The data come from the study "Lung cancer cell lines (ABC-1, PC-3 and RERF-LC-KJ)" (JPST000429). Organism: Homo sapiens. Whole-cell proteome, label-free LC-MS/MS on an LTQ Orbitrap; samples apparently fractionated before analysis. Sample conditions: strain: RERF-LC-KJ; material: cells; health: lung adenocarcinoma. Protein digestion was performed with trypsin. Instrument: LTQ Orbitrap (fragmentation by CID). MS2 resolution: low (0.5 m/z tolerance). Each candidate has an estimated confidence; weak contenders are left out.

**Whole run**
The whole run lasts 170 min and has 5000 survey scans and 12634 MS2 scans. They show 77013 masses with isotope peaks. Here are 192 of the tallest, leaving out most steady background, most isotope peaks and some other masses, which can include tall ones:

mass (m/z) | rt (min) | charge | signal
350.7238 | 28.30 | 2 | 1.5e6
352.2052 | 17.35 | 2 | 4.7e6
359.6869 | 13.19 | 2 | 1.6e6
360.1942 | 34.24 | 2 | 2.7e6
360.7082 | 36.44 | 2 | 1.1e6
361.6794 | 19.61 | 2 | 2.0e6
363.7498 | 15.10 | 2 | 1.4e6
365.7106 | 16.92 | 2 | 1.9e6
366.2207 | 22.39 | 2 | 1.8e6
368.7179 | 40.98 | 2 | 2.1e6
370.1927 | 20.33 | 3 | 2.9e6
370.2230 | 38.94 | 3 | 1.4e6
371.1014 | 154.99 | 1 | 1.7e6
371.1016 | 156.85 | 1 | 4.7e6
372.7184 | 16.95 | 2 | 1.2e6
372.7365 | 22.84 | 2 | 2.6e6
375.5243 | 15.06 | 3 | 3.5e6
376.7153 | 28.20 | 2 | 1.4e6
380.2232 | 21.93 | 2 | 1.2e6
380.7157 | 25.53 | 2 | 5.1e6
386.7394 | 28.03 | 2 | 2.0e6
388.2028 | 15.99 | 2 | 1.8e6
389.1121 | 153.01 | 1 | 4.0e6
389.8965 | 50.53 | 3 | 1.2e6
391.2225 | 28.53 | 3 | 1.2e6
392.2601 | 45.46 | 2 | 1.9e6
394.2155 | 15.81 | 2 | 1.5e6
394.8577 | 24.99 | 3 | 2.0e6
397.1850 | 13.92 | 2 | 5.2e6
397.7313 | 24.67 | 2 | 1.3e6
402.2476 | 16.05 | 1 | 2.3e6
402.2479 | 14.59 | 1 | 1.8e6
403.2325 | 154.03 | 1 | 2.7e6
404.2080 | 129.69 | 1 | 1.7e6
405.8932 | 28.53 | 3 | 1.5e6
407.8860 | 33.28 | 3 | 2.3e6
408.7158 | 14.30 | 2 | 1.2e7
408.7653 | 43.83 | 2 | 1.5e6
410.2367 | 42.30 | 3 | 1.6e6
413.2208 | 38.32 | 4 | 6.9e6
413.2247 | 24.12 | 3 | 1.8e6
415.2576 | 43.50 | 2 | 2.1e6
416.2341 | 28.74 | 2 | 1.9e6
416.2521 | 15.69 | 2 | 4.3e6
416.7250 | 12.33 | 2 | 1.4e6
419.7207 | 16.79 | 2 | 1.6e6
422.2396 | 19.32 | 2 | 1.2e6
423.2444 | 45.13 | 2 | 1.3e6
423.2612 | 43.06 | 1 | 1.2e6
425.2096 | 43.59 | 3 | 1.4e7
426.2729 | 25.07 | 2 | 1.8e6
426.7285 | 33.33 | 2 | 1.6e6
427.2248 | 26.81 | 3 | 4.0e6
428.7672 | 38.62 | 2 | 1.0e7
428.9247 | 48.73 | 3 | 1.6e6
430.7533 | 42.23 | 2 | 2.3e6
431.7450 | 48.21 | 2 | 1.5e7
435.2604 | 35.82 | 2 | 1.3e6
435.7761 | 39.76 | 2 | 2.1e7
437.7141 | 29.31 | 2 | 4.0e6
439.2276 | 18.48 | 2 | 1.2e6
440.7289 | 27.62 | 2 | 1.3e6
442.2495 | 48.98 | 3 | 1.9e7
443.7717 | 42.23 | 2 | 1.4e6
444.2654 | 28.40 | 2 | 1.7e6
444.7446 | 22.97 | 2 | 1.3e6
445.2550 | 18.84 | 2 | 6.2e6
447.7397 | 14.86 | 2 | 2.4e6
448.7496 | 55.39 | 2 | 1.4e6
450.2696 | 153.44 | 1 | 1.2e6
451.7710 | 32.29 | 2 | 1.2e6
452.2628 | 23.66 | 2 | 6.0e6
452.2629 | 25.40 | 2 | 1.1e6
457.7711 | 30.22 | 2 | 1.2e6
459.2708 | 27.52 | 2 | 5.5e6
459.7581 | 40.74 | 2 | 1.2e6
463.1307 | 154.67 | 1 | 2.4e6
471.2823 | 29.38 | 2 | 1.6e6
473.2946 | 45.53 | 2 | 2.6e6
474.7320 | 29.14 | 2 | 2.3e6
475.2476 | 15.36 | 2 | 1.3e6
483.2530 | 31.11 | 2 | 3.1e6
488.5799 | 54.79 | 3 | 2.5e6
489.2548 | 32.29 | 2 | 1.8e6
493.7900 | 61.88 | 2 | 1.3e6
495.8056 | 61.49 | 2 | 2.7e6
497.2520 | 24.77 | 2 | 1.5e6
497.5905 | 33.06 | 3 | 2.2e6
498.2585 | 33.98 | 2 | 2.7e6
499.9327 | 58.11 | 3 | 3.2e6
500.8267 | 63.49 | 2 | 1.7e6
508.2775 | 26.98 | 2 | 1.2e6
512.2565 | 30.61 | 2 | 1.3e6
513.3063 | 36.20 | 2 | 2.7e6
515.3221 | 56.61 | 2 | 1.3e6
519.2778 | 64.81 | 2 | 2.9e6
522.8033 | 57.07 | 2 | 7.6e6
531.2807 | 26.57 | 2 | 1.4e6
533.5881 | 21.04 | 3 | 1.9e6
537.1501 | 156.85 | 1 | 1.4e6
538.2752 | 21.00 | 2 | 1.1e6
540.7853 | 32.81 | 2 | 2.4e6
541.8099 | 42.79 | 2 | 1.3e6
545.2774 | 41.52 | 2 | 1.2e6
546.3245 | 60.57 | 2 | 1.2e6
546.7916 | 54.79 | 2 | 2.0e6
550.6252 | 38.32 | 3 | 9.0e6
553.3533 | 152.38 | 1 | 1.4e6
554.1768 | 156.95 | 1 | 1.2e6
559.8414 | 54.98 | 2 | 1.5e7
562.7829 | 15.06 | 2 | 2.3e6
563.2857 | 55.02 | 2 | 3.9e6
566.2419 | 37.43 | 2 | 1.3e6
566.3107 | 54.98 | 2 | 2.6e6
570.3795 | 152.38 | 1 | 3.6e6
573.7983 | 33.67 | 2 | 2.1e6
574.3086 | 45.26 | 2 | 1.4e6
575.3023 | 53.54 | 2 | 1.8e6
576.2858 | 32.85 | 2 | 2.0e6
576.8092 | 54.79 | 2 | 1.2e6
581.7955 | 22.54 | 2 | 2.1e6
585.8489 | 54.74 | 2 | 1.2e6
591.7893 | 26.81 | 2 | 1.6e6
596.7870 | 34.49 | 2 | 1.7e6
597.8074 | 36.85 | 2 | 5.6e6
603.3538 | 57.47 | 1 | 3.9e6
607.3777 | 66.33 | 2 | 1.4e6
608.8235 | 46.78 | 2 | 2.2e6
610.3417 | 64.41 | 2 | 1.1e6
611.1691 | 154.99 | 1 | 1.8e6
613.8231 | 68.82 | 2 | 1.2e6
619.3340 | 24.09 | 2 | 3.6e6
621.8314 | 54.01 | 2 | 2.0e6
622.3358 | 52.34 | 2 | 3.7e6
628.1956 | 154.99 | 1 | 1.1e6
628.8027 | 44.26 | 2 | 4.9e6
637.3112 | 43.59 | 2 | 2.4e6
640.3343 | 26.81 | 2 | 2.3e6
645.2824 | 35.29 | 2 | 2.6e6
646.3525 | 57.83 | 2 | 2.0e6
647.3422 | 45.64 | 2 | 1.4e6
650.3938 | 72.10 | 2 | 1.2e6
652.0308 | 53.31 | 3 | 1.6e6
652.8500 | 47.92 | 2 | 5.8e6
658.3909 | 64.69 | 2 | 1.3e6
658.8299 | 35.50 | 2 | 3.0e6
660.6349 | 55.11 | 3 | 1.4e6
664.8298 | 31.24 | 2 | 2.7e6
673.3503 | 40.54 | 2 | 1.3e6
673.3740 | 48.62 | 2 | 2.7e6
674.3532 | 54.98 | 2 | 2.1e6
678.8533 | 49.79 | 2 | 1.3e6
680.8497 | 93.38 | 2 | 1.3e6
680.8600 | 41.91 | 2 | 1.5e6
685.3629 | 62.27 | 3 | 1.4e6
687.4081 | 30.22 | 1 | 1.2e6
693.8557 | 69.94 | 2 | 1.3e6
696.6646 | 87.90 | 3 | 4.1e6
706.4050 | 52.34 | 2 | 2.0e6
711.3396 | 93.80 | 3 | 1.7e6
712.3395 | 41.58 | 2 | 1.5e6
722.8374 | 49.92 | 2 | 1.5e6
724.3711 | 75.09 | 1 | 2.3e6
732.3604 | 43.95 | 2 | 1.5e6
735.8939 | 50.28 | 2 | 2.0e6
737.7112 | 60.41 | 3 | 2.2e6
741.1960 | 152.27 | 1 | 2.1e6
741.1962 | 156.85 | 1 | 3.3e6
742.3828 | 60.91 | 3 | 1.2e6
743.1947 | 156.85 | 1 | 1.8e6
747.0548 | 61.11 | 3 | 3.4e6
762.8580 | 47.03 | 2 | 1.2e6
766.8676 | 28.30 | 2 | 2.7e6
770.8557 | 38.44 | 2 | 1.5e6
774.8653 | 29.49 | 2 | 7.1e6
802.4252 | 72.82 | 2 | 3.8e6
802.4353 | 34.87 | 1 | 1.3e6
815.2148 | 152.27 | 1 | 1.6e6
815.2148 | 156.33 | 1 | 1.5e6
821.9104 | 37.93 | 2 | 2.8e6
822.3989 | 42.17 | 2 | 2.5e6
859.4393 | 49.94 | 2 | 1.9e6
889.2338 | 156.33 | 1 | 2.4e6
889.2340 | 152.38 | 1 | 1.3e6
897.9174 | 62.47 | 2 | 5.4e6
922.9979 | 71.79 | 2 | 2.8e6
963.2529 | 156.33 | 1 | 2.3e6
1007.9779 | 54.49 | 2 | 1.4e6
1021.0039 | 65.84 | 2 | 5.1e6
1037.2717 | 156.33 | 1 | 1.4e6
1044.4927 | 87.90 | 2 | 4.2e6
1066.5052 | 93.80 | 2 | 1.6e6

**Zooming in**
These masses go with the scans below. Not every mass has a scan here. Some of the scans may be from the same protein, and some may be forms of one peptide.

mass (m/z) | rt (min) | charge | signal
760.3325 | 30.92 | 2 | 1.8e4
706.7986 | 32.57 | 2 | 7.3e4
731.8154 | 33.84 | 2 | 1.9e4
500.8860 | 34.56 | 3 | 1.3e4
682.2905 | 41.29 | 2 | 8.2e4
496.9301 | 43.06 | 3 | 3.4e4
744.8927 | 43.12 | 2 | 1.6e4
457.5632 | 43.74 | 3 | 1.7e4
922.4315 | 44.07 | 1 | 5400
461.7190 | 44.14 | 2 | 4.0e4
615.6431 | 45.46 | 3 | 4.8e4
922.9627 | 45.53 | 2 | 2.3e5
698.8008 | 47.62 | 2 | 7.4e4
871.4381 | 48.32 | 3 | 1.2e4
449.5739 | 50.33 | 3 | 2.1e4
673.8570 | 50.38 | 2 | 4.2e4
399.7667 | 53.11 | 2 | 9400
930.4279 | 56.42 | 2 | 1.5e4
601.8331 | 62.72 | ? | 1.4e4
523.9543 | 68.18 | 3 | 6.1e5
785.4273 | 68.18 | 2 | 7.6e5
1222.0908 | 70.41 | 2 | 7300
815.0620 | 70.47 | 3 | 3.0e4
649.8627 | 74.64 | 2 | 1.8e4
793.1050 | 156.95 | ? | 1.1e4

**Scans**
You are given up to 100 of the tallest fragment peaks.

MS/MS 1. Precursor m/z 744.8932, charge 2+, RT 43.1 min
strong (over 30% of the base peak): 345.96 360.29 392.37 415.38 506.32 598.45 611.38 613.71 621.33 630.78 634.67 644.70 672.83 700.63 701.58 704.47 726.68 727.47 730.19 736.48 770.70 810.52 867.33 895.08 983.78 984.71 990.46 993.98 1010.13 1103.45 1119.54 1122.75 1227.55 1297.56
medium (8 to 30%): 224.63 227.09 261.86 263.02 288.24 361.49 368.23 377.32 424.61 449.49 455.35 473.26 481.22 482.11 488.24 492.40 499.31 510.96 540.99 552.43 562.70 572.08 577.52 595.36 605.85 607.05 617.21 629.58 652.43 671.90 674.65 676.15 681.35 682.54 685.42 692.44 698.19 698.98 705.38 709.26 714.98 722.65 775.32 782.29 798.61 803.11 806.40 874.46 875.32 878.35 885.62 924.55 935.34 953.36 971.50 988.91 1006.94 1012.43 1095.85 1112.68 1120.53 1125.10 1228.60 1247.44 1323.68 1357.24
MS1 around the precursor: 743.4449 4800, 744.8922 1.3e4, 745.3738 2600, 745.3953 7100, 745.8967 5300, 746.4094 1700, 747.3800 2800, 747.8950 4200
Annotation: y3 at 377.32, y4 at 506.32, y6 at 704.47, y7 at 878.35, y9 at 1119.54, y10 at 1247.44, b5 at 611.38, b9 at 1112.68, b10 at 1227.55, y4-H2O at 488.24, a4 at 455.35, y6 iso1 at 705.38, y9 iso1 at 1120.53, b10 iso1 at 1228.60
Likeliest peptide: KLQIQC[+71.0371]VVEDDK
Confidence: 0.90
Protein: Elongation factor 1-delta (EEF1D, P29692) (or a close relative)

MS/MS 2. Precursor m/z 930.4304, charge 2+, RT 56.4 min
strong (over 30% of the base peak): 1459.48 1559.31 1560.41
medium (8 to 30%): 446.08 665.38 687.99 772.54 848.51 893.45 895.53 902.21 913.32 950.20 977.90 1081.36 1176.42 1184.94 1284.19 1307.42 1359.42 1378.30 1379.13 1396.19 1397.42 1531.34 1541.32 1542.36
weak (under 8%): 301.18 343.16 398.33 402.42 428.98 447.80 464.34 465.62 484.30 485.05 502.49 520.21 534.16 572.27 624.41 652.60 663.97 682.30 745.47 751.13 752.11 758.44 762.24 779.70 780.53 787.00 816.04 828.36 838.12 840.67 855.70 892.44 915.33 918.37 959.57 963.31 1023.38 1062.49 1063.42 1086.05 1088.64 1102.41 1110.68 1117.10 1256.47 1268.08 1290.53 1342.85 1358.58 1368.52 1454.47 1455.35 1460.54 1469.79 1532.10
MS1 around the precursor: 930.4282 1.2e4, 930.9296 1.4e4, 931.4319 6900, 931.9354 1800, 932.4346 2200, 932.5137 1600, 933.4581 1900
Annotation: y3 at 301.18, y8 at 892.44, y11 at 1358.58, y12 at 1459.48, b9 at 1081.36, b13 at 1559.31, y4-H2O at 446.08, y7-NH3 at 762.24, b5-H2O at 484.30, b8-H2O at 950.20, b9-H2O at 1063.42, b11-H2O at 1307.42, b12-H2O at 1378.30, b13-H2O at 1541.32, a12 at 1368.52, b12-H2O iso1 at 1379.13, y12 iso1 at 1460.54, b13 iso1 at 1560.41
Likeliest peptide: ESAITC[+71.0371]EYLDEAYPGK
Confidence: 0.90
Protein: Glutathione S-transferase omega-1 (GSTO1, P78417)

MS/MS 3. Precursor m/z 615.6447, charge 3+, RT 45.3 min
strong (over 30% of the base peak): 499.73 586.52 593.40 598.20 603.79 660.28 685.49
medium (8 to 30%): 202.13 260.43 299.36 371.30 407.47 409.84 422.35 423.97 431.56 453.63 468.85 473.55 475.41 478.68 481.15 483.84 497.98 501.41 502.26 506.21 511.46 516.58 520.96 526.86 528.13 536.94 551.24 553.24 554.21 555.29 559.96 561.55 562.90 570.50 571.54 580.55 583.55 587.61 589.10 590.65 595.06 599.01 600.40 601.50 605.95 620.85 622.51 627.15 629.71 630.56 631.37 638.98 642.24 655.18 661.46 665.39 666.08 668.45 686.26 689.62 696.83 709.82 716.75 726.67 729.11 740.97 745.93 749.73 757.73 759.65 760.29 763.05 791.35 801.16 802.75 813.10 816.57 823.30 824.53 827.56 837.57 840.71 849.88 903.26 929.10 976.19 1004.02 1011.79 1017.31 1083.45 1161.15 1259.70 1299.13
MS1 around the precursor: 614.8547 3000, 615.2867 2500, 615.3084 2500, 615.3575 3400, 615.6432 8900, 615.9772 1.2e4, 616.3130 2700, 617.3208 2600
Annotation: y2 at 260.43, y6 at 586.52, y7 at 685.49, y8++ at 407.47, y11++ at 593.40, b3 at 371.30, b6 at 660.28, b11 at 1259.70, b11++ at 630.56, y6 iso1 at 587.61
Likeliest peptide: ELQSMADQEQVSPAAIK
Confidence: 0.99
Protein: Pyrroline-5-carboxylate reductase 1, mitochondrial (PYCR1, P32322)

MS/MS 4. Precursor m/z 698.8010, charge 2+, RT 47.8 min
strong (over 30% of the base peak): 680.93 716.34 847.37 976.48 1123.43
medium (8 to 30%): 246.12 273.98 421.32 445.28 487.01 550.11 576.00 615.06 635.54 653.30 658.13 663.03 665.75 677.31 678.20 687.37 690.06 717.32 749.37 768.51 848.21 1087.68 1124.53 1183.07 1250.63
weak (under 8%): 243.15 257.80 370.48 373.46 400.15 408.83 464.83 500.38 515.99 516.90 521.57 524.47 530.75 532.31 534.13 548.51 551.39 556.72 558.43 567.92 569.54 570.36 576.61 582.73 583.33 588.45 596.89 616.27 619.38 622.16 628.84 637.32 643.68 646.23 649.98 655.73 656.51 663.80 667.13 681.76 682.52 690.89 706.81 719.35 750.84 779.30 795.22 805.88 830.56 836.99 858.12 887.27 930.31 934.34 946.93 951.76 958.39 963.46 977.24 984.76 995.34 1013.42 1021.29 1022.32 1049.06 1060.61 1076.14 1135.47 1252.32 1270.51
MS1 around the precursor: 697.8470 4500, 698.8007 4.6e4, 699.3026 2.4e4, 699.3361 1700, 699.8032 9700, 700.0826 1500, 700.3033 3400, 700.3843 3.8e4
Annotation: y5 at 619.38, y6 at 716.34, y7 at 847.37, y8 at 976.48, y9 at 1123.43, b2 at 273.98, b3 at 421.32, b4 at 550.11, b8 at 1021.29, b9 at 1135.47, b10 at 1250.63, y8-H2O at 958.39, b4-H2O at 532.31, a2 at 246.12, a5 at 653.30, prec-H2O++ at 690.06, y6 iso1 at 717.32, y7 iso1 at 848.21, b8 iso1 at 1022.32, y9 iso1 at 1124.53
Likeliest peptide: C[+71.0371]VFEMPNENDK
Confidence: 0.90
Protein: Vesicle-associated membrane protein-associated protein A (VAPA, Q9P0L0)

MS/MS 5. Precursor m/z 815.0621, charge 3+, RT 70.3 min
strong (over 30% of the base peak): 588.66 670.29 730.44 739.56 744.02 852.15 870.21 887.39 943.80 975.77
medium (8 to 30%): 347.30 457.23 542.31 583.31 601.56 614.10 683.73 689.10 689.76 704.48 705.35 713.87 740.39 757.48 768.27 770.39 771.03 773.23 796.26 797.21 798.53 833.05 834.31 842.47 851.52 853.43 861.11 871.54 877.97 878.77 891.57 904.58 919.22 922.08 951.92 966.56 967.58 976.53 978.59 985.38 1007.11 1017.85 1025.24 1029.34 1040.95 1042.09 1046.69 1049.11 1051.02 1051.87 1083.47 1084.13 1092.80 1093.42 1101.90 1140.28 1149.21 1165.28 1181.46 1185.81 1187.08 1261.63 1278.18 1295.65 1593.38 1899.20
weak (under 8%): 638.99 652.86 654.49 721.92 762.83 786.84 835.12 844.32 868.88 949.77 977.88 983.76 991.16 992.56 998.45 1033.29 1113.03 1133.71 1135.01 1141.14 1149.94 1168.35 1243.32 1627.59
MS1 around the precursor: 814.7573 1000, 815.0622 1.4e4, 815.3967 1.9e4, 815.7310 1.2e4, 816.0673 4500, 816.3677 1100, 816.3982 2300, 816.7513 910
Annotation: y3 at 347.30, y5 at 588.66, y7 at 852.15, y8 at 966.56, y10++ at 583.31, y13++ at 770.39, y14++ at 844.32, y15++ at 887.39, y16++ at 951.92, y18++ at 1051.02, b5 at 542.31, b6 at 670.29, b7 at 757.48, b8 at 904.58, b13++ at 739.56, b14++ at 796.26, b15++ at 877.97, b17++ at 985.38, b18++ at 1049.11, b19++ at 1092.80, b20++ at 1149.21, y4-H2O at 457.23, y11-H2O++ at 638.99, y18-H2O++ at 1042.09, b13-H2O++ at 730.44, b15-H2O++ at 868.88, b17-H2O++ at 975.77, b19-H2O++ at 1083.47, b20-H2O++ at 1140.28, y8 iso1 at 967.58
Likeliest peptide: DNLAQQSFNMEQANYTIQSLK
Confidence: 0.99
Protein: Charged multivesicular body protein 5 (CHMP5, Q9NZZ3)

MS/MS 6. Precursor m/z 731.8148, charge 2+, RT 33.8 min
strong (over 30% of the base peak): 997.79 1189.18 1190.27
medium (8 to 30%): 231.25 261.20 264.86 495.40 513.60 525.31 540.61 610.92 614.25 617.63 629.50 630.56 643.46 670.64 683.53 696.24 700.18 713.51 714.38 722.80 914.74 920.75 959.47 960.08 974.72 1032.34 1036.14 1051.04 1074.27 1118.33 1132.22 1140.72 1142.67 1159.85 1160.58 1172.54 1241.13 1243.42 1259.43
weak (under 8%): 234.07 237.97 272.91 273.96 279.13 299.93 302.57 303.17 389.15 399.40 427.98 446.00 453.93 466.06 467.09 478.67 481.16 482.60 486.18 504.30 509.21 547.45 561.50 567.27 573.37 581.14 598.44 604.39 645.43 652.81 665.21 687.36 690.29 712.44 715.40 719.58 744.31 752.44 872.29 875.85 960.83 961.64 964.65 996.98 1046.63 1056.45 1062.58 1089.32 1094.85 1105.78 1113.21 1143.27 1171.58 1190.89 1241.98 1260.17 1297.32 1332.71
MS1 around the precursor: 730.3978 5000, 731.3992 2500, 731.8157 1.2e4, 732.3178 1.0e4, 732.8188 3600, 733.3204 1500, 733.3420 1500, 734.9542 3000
Annotation: y3 at 303.17, y5 at 629.50, y6 at 744.31, y7 at 872.29, y8 at 959.47, y9 at 1074.27, y10 at 1189.18, b2 at 273.96, b3 at 389.15, b4 at 504.30, b9 at 1160.58, b10 at 1259.43, y9-H2O at 1056.45, y10-H2O at 1171.58, y10-NH3 at 1172.54, b4-H2O at 486.18, prec-H2O++ at 722.80, y10 iso1 at 1190.27
Likeliest peptide: C[+71.0371]VDDSQDYYVGK
Confidence: 0.90
Protein: Prostate stem cell antigen (PSCA, O43653)

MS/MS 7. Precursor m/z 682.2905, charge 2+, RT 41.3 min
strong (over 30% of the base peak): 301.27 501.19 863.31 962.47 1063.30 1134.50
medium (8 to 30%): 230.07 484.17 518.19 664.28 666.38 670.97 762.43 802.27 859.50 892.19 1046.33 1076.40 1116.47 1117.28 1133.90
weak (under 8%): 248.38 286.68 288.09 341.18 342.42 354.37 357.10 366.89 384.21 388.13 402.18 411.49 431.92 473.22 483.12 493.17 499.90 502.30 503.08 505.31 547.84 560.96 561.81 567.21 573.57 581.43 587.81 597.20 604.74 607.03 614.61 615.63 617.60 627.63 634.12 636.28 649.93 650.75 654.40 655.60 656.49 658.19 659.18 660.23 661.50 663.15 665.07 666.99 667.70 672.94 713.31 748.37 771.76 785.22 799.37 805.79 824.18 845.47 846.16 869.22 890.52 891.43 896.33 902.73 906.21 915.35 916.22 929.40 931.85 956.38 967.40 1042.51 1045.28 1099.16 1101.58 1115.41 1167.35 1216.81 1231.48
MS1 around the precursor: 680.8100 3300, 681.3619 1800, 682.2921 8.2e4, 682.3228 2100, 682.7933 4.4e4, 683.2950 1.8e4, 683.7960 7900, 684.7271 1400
Annotation: y8 at 962.47, y9 at 1063.30, y10 at 1134.50, b2 at 230.07, b3 at 301.27, b4 at 402.18, b7 at 748.37, b8 at 845.47, b10 at 1076.40, y4-H2O at 501.19, y10-H2O at 1116.47, b4-H2O at 384.21
Likeliest peptide: DNATC[+71.0371]DGPC[+71.0371]GLR
Confidence: 0.90
Protein: Acrosin (ACR, P10323)

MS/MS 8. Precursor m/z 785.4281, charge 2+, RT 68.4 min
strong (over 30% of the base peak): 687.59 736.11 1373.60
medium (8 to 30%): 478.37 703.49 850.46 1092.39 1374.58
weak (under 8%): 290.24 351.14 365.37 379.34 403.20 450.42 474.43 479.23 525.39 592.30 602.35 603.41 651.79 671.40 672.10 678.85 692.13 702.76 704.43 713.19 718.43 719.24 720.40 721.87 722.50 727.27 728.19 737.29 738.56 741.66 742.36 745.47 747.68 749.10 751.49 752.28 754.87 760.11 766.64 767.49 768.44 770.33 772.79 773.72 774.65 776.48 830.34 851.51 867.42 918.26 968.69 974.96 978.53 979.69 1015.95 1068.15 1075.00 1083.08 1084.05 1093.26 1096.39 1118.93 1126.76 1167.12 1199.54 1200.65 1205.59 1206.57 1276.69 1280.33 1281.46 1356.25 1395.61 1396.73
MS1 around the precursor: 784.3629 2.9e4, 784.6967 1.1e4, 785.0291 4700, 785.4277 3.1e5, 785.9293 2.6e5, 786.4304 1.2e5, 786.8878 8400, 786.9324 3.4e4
Annotation: y2 at 290.24, y4 at 474.43, y5 at 602.35, y6 at 703.49, y7 at 850.46, y8 at 978.53, y9 at 1092.39, y10 at 1205.59, y11 at 1276.69, y12 at 1373.60, y12++ at 687.59, y13++ at 736.11, b4 at 365.37, b5 at 478.37, b6 at 592.30, b7 at 720.40, b8 at 867.42, b9 at 968.69, b13 at 1395.61, a5 at 450.42, prec-H2O++ at 776.48, b5 iso1 at 479.23, y5 iso1 at 603.41, y6 iso1 at 704.43, y7 iso1 at 851.51, y8 iso1 at 979.69, y9 iso1 at 1093.26, y10 iso1 at 1206.57, y12 iso1 at 1374.58, b13 iso1 at 1396.73
Likeliest peptide: VPPAINQFTQALDR
Confidence: 0.99
Protein: Large ribosomal subunit protein eL8 (RPL7A, P62424)

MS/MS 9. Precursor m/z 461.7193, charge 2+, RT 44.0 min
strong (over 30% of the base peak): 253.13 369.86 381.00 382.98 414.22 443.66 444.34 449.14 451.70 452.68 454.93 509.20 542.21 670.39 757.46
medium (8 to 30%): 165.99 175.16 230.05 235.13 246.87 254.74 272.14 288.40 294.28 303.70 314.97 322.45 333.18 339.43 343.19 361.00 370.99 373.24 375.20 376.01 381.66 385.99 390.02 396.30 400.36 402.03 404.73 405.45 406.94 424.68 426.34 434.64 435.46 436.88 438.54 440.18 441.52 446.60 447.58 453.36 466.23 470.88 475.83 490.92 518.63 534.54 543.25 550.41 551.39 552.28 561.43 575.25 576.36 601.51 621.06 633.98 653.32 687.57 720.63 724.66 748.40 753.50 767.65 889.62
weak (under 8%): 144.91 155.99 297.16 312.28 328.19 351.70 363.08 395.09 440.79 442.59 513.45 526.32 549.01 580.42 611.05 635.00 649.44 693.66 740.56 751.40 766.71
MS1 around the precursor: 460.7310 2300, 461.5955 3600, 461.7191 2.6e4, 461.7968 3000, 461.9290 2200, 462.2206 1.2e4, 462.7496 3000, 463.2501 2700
Against scan 5, the neutral mass is about 1520.74 Da lighter. Shared peaks include that scan's b5, b6 and b7.
Annotation: y1 at 165.99, y2 at 253.13, y3 at 381.00, y4 at 509.20, y5 at 580.42, b2 at 230.05, b3 at 343.19, b4 at 414.22, b5 at 542.21, b6 at 670.39, b7 at 757.46, y2-H2O at 235.13, y3-H2O at 363.08, b4-H2O at 396.30, b6-NH3 at 653.32, prec-H2O++ at 452.68, b5 iso1 at 543.25
Likeliest peptide: DNLAQQSF
Confidence: 0.99
Protein: Charged multivesicular body protein 5 (CHMP5, Q9NZZ3)

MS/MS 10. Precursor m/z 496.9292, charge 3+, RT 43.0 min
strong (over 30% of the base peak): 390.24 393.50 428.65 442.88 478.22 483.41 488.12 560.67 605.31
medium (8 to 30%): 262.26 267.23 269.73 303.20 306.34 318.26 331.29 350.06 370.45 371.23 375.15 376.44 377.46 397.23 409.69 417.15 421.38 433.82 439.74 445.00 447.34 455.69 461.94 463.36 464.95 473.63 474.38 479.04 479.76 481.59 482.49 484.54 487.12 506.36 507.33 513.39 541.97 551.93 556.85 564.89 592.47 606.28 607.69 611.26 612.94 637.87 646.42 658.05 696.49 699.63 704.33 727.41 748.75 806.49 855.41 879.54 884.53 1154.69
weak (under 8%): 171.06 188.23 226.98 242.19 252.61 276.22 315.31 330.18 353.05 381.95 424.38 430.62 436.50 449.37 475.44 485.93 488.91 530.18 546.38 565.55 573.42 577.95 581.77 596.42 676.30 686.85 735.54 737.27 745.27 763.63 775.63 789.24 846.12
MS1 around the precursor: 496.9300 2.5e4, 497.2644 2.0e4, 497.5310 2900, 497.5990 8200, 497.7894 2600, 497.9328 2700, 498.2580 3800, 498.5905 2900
The same neutral mass as scan 1, in a different charge state and at about the same time. The peaks in common include that scan's b5, y4 and y6.
Annotation: y2 at 262.26, y4 at 506.36, y5 at 605.31, y5++ at 303.20, y6 at 704.33, y7++ at 439.74, y9++ at 560.67, b4 at 483.41, b5 at 611.26, b5++ at 306.34, b6++ at 393.50, b7 at 884.53, b7++ at 442.88, b9++ at 556.85, y5 iso1 at 606.28
Likeliest peptide: KLQIQC[+71.0371]VVEDDK
Confidence: 0.90
Protein: Elongation factor 1-delta (EEF1D, P29692) (or a close relative)

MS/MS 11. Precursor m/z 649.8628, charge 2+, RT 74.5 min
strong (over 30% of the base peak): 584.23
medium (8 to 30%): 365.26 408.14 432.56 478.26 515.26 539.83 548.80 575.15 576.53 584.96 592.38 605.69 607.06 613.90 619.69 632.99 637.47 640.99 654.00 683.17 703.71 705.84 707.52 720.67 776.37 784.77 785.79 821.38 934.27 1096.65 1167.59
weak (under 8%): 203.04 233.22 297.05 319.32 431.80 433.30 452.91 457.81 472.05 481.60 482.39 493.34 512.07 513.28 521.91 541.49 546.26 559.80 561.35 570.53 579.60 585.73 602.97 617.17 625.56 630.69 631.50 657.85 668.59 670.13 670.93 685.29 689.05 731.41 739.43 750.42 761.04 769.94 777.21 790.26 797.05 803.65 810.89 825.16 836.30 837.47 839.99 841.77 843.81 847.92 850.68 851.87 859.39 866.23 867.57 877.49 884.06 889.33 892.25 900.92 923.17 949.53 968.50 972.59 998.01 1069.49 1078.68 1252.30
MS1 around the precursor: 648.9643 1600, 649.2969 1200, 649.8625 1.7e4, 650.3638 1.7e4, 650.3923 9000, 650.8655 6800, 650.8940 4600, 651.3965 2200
Relative to scan 8, the neutral mass is about 271.13 Da lighter. The peaks in common include that scan's b4, b5, b6, b8 and b9. Moved by the same mass: that scan's y4 to 203.04 (y2 here), y8 to 707.52 (y6 here), y9 to 821.38 (y7 here), y10 to 934.27 (y8 here).
Annotation: y2 at 203.04, y6 at 707.52, y7 at 821.38, y8 at 934.27, b4 at 365.26, b5 at 478.26, b6 at 592.38, b8 at 867.57, b9 at 968.50, b10 at 1096.65, b11 at 1167.59, y5-H2O at 561.35, b10-H2O at 1078.68, prec-H2O++ at 640.99
Likeliest peptide: VPPAINQFTQAL
Confidence: 0.99
Protein: Large ribosomal subunit protein eL8 (RPL7A, P62424)

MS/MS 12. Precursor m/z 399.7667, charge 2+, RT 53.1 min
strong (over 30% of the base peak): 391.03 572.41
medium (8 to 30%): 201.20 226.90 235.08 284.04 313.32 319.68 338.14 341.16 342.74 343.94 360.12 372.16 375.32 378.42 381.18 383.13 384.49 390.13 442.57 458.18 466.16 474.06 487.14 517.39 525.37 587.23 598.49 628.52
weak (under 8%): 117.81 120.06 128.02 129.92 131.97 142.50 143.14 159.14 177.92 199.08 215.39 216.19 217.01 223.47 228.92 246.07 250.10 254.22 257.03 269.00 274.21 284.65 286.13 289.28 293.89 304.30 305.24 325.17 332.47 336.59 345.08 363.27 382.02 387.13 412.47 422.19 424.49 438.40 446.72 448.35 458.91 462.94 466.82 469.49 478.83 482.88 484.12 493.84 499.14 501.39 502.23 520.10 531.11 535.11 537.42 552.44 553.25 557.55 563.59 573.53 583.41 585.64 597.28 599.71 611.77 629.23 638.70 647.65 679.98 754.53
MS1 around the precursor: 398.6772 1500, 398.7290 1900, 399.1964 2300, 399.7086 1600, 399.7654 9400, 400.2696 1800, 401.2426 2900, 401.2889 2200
Annotation: none
Likeliest peptide: unidentified

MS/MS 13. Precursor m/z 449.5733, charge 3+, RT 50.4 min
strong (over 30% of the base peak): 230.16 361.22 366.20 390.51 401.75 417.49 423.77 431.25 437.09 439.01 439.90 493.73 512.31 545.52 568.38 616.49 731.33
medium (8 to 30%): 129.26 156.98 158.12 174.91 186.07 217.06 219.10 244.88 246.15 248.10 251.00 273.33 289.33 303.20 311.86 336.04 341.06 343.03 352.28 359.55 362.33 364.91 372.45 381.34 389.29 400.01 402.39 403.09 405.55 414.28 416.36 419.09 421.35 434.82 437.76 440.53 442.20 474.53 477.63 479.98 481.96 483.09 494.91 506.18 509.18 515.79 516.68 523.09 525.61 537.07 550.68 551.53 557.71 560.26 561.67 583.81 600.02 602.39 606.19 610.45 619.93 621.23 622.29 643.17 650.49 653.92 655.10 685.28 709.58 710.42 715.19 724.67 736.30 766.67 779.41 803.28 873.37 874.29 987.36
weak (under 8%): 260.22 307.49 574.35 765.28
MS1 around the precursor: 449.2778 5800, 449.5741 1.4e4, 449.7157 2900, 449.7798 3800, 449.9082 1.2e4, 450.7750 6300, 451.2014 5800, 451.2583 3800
Annotation: y2 at 248.10, y3 at 361.22, y4 at 474.53, y5 at 545.52, y6 at 616.49, y7 at 779.41, y7++ at 390.51, b4 at 439.01, b5 at 568.38, b6 at 731.33, b6++ at 366.20, b7++ at 401.75, b8 at 873.37, b8++ at 437.09, b9++ at 493.73
Likeliest peptide: HTAEEYAALLTK
Confidence: 0.99
Protein: NmrA-like family domain-containing protein 1 (NMRAL1, Q9HBL8)

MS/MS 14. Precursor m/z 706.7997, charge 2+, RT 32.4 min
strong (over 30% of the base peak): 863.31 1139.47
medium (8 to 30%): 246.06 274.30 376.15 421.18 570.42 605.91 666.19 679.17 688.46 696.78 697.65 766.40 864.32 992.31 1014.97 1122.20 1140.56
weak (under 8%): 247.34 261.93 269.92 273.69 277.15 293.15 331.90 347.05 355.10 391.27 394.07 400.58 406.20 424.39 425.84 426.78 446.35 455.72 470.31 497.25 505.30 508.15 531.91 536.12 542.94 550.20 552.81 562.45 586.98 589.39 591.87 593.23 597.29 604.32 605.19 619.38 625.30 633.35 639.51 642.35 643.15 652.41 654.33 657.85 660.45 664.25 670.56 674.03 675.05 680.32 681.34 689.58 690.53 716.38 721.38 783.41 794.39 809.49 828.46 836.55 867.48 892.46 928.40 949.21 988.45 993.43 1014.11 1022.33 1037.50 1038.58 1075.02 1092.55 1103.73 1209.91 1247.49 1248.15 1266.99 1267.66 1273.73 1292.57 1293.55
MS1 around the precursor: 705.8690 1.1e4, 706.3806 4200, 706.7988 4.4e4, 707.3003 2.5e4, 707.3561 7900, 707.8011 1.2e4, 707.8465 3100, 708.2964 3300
Compared with scan 4, the neutral mass is about 16.00 Da heavier. The peaks in common include scan 4's b2, b3, b4, y5 and y6. Moved by the same mass: scan 4's b8 to 1037.50, y7 to 863.31, y8 to 992.31, y9 to 1139.47.
Annotation: y3 at 376.15, y4 at 505.30, y5 at 619.38, y6 at 716.38, y7 at 863.31, y8 at 992.31, y9 at 1139.47, y9++ at 570.42, b2 at 274.30, b3 at 421.18, b4 at 550.20, b6 at 794.39, b8 at 1037.50, b5-H2O at 679.17, a2 at 246.06, a6 at 766.40, prec-H2O++ at 697.65, b5-H2O iso1 at 680.32, y7 iso1 at 864.32, y8 iso1 at 993.43, y9 iso1 at 1140.56
Likeliest peptide: C[+71.0371]VFEM[+15.9949]PNENDK
Confidence: 0.90
Protein: Vesicle-associated membrane protein-associated protein A (VAPA, Q9P0L0)

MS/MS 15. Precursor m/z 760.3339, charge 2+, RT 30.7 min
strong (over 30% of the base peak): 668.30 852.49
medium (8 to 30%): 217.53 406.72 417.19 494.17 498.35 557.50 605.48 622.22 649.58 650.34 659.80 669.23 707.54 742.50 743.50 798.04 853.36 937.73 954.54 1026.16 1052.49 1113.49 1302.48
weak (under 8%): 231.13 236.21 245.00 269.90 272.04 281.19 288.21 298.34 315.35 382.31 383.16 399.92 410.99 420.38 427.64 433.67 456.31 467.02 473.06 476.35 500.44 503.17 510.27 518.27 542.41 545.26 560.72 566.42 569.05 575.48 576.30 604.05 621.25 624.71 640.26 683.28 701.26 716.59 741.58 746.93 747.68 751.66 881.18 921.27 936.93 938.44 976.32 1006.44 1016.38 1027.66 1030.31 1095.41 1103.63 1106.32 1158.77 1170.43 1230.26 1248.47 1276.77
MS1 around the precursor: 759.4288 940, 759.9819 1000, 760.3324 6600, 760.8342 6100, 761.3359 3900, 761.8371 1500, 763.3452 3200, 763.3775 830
Annotation: y2 at 272.04, y7 at 852.49, y9 at 1113.49, y9++ at 557.50, y10 at 1170.43, y11++ at 659.80, b5 at 494.17, b6 at 668.30, b11 at 1248.47, y3-H2O at 382.31, y9-H2O at 1095.41, b6-H2O or y11-H2O++ at 650.34, b6 iso1 at 669.23, y7 iso1 at 853.36
Likeliest peptide: SDFGSC[+71.0371]PPEEQPR
Confidence: 0.90
Protein: Esterase OVCA2 (OVCA2, Q8WZ82)

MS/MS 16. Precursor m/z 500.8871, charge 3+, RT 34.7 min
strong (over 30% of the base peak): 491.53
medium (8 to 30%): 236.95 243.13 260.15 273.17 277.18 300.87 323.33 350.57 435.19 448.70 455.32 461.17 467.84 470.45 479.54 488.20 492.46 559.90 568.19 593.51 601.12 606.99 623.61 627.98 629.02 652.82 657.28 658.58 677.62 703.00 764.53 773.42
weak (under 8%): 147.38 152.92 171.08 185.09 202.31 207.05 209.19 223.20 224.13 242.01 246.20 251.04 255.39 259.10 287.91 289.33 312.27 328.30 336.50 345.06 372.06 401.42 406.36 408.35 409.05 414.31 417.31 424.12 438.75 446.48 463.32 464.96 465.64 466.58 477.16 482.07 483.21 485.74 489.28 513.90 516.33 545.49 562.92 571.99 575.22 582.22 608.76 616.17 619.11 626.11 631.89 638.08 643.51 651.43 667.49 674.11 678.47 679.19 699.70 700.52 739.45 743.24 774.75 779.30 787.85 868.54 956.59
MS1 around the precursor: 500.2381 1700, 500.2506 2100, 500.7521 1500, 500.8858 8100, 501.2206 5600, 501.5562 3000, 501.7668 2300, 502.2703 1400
Annotation: none
Likeliest peptide: unknown

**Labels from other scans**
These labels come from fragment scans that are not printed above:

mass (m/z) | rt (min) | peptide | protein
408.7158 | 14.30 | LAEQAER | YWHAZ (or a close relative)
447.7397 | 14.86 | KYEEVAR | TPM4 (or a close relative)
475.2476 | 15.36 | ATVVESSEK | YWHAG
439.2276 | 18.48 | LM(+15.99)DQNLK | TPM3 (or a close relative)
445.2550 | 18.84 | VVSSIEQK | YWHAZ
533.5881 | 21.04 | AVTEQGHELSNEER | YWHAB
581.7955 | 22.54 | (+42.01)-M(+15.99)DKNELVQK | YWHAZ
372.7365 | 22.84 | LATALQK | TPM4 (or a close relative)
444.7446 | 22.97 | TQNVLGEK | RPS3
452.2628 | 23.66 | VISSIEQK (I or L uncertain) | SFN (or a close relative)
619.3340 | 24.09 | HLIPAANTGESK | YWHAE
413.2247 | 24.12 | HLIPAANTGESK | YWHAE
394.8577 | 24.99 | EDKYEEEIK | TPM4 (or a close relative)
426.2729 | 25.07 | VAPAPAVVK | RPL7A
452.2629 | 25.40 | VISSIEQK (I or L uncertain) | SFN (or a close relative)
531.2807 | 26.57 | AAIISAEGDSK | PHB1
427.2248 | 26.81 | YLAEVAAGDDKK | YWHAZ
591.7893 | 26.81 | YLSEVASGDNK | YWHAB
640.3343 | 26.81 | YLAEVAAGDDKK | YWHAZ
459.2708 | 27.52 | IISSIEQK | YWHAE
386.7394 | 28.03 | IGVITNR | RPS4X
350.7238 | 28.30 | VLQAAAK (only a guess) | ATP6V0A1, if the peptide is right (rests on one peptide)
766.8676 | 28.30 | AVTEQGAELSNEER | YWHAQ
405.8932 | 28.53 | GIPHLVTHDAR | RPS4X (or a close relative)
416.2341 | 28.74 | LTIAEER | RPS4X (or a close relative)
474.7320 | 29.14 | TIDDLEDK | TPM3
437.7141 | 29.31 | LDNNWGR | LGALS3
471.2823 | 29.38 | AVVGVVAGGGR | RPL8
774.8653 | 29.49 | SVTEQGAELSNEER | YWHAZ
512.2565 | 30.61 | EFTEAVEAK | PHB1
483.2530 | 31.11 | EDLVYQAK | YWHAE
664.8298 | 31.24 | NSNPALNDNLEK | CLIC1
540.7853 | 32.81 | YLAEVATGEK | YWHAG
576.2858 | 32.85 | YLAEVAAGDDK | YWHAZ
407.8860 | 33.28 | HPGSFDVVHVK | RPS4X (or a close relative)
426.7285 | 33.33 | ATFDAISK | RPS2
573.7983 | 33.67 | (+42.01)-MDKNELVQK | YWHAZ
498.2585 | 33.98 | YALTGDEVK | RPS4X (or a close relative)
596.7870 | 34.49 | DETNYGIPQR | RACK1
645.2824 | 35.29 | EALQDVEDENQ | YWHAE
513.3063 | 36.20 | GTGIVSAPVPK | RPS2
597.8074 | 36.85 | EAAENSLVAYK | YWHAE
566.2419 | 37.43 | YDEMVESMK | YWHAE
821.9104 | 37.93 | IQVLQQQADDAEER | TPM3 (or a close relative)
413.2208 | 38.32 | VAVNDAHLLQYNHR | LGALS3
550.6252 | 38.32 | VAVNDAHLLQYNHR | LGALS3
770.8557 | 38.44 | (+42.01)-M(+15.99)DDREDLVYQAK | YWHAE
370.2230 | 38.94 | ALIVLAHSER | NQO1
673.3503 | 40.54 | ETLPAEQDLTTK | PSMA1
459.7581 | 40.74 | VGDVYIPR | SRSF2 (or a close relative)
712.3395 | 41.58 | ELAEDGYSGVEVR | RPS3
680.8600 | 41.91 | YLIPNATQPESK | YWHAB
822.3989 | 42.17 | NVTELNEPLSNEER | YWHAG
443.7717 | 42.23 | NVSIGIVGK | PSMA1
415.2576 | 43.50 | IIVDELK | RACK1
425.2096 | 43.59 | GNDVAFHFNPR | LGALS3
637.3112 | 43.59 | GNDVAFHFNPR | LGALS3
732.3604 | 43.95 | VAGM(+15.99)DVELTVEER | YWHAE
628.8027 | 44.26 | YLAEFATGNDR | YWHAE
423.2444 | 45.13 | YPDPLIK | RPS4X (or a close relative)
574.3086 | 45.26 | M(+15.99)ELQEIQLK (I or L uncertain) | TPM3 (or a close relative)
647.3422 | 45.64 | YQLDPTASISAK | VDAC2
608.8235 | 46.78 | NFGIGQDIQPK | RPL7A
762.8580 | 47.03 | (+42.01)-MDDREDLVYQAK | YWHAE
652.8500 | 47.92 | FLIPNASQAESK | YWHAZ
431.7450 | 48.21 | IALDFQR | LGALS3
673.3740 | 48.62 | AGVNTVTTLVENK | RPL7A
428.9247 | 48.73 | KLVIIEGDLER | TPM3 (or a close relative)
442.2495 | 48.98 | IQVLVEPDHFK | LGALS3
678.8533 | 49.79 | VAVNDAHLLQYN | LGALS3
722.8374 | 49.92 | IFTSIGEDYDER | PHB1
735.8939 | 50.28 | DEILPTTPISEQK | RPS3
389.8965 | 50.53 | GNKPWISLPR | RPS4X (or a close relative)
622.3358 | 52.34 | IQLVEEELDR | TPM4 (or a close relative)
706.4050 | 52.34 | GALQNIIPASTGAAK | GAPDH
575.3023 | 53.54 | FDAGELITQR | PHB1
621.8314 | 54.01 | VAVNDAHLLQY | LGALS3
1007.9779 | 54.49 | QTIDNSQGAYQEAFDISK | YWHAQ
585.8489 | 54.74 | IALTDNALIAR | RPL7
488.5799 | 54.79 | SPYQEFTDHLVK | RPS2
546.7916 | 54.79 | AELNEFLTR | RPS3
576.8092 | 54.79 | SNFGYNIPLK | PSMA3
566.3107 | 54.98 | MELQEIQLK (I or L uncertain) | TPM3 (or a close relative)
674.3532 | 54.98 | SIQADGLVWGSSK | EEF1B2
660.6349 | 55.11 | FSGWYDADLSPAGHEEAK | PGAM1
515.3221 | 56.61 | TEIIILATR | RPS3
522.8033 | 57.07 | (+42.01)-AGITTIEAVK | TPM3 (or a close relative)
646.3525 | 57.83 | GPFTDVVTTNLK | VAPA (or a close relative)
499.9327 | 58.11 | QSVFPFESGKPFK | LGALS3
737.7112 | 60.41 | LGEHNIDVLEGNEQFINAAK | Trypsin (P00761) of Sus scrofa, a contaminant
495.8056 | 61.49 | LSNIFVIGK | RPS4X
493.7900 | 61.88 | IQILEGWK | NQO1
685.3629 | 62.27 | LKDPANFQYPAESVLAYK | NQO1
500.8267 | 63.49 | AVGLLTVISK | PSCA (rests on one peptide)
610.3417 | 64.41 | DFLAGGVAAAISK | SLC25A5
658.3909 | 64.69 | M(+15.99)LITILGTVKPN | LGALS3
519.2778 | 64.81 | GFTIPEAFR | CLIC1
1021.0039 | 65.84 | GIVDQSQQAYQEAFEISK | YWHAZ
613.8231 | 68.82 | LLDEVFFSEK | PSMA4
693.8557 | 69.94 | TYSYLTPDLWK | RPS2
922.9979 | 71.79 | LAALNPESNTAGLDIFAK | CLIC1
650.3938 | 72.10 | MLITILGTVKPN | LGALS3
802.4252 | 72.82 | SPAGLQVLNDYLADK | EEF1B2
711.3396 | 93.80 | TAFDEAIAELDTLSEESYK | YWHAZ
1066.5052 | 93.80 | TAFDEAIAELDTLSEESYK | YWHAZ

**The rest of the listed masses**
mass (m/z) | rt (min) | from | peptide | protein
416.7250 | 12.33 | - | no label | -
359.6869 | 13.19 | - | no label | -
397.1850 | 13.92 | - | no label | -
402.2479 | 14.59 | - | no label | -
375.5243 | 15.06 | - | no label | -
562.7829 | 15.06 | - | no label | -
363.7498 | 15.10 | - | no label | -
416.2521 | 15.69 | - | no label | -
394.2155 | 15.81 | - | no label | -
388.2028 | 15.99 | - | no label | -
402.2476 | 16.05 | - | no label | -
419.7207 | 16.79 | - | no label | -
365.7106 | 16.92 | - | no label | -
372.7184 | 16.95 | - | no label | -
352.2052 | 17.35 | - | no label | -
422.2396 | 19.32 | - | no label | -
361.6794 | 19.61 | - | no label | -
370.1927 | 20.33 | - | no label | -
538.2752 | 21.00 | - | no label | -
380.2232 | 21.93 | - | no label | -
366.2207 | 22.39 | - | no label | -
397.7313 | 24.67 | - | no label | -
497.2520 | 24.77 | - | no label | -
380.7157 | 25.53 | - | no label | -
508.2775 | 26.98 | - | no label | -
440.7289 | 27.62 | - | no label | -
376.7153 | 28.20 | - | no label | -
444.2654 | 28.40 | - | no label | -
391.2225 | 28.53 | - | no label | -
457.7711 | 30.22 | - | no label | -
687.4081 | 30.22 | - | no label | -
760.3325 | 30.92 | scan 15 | SDFGSC[+71.0371]PPEEQPR | OVCA2
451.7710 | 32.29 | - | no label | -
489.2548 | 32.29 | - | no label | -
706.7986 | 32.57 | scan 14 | C[+71.0371]VFEM[+15.9949]PNENDK | VAPA
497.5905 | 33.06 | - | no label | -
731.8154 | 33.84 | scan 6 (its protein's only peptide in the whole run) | C[+71.0371]VDDSQDYYVGK | PSCA (rests on one peptide)
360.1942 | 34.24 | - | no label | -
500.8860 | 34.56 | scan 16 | no label | -
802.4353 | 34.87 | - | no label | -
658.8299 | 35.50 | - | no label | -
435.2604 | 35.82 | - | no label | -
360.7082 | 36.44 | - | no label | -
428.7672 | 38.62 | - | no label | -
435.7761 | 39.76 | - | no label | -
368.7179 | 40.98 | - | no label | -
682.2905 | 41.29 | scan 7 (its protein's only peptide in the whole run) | DNATC[+71.0371]DGPC[+71.0371]GLR | ACR (rests on one peptide)
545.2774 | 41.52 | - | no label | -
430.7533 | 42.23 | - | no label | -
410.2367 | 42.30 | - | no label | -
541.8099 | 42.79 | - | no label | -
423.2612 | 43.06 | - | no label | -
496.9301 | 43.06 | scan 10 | KLQIQC[+71.0371]VVEDDK | EEF1D (or a close relative)
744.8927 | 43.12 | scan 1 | KLQIQC[+71.0371]VVEDDK | EEF1D (or a close relative)
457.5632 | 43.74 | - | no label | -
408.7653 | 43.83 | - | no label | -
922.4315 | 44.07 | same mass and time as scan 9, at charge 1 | DNLAQQSF | CHMP5
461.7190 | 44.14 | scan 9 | DNLAQQSF | CHMP5
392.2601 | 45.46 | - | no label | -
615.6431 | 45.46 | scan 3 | ELQSMADQEQVSPAAIK | PYCR1
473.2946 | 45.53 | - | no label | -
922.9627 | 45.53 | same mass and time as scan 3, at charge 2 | ELQSMADQEQVSPAAIK | PYCR1
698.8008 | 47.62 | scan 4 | C[+71.0371]VFEMPNENDK | VAPA
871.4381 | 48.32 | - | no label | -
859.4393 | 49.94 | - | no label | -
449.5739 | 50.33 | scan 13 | HTAEEYAALLTK | NMRAL1
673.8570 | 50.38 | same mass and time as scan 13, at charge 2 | HTAEEYAALLTK | NMRAL1
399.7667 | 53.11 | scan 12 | no label | -
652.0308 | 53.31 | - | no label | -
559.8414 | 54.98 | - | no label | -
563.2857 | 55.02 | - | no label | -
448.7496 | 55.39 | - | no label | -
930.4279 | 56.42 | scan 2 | ESAITC[+71.0371]EYLDEAYPGK | GSTO1
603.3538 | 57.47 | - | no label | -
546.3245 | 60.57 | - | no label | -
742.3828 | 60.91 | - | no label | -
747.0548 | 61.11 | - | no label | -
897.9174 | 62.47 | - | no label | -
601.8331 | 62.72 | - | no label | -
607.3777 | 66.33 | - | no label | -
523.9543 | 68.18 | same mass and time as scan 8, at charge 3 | VPPAINQFTQALDR | RPL7A
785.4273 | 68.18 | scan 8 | VPPAINQFTQALDR | RPL7A
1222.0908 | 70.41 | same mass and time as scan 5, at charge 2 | DNLAQQSFNMEQANYTIQSLK | CHMP5
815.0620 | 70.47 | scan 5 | DNLAQQSFNMEQANYTIQSLK | CHMP5
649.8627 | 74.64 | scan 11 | VPPAINQFTQAL | RPL7A
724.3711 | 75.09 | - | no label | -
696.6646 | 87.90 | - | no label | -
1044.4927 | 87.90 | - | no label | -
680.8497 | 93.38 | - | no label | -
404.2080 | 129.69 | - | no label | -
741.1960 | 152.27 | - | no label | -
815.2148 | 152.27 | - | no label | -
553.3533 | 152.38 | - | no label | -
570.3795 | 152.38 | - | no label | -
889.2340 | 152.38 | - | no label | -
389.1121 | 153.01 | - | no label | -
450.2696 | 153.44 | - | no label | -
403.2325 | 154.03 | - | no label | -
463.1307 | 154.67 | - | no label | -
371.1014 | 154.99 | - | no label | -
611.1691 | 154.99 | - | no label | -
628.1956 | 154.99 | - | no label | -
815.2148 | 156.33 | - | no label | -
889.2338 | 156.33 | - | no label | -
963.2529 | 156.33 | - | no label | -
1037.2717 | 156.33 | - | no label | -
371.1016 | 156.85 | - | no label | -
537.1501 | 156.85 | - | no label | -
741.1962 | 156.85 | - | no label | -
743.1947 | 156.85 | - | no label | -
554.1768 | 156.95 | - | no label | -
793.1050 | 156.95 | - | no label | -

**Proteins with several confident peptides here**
- Scans 5 and 9: 2 peptides of Charged multivesicular body protein 5 (CHMP5, Q9NZZ3). These scans cover residues 80-100 of its 219 residues.
- Scans 8 and 11: 2 peptides of Large ribosomal subunit protein eL8 (RPL7A, P62424). These scans cover residues 76-89 of its 266 residues.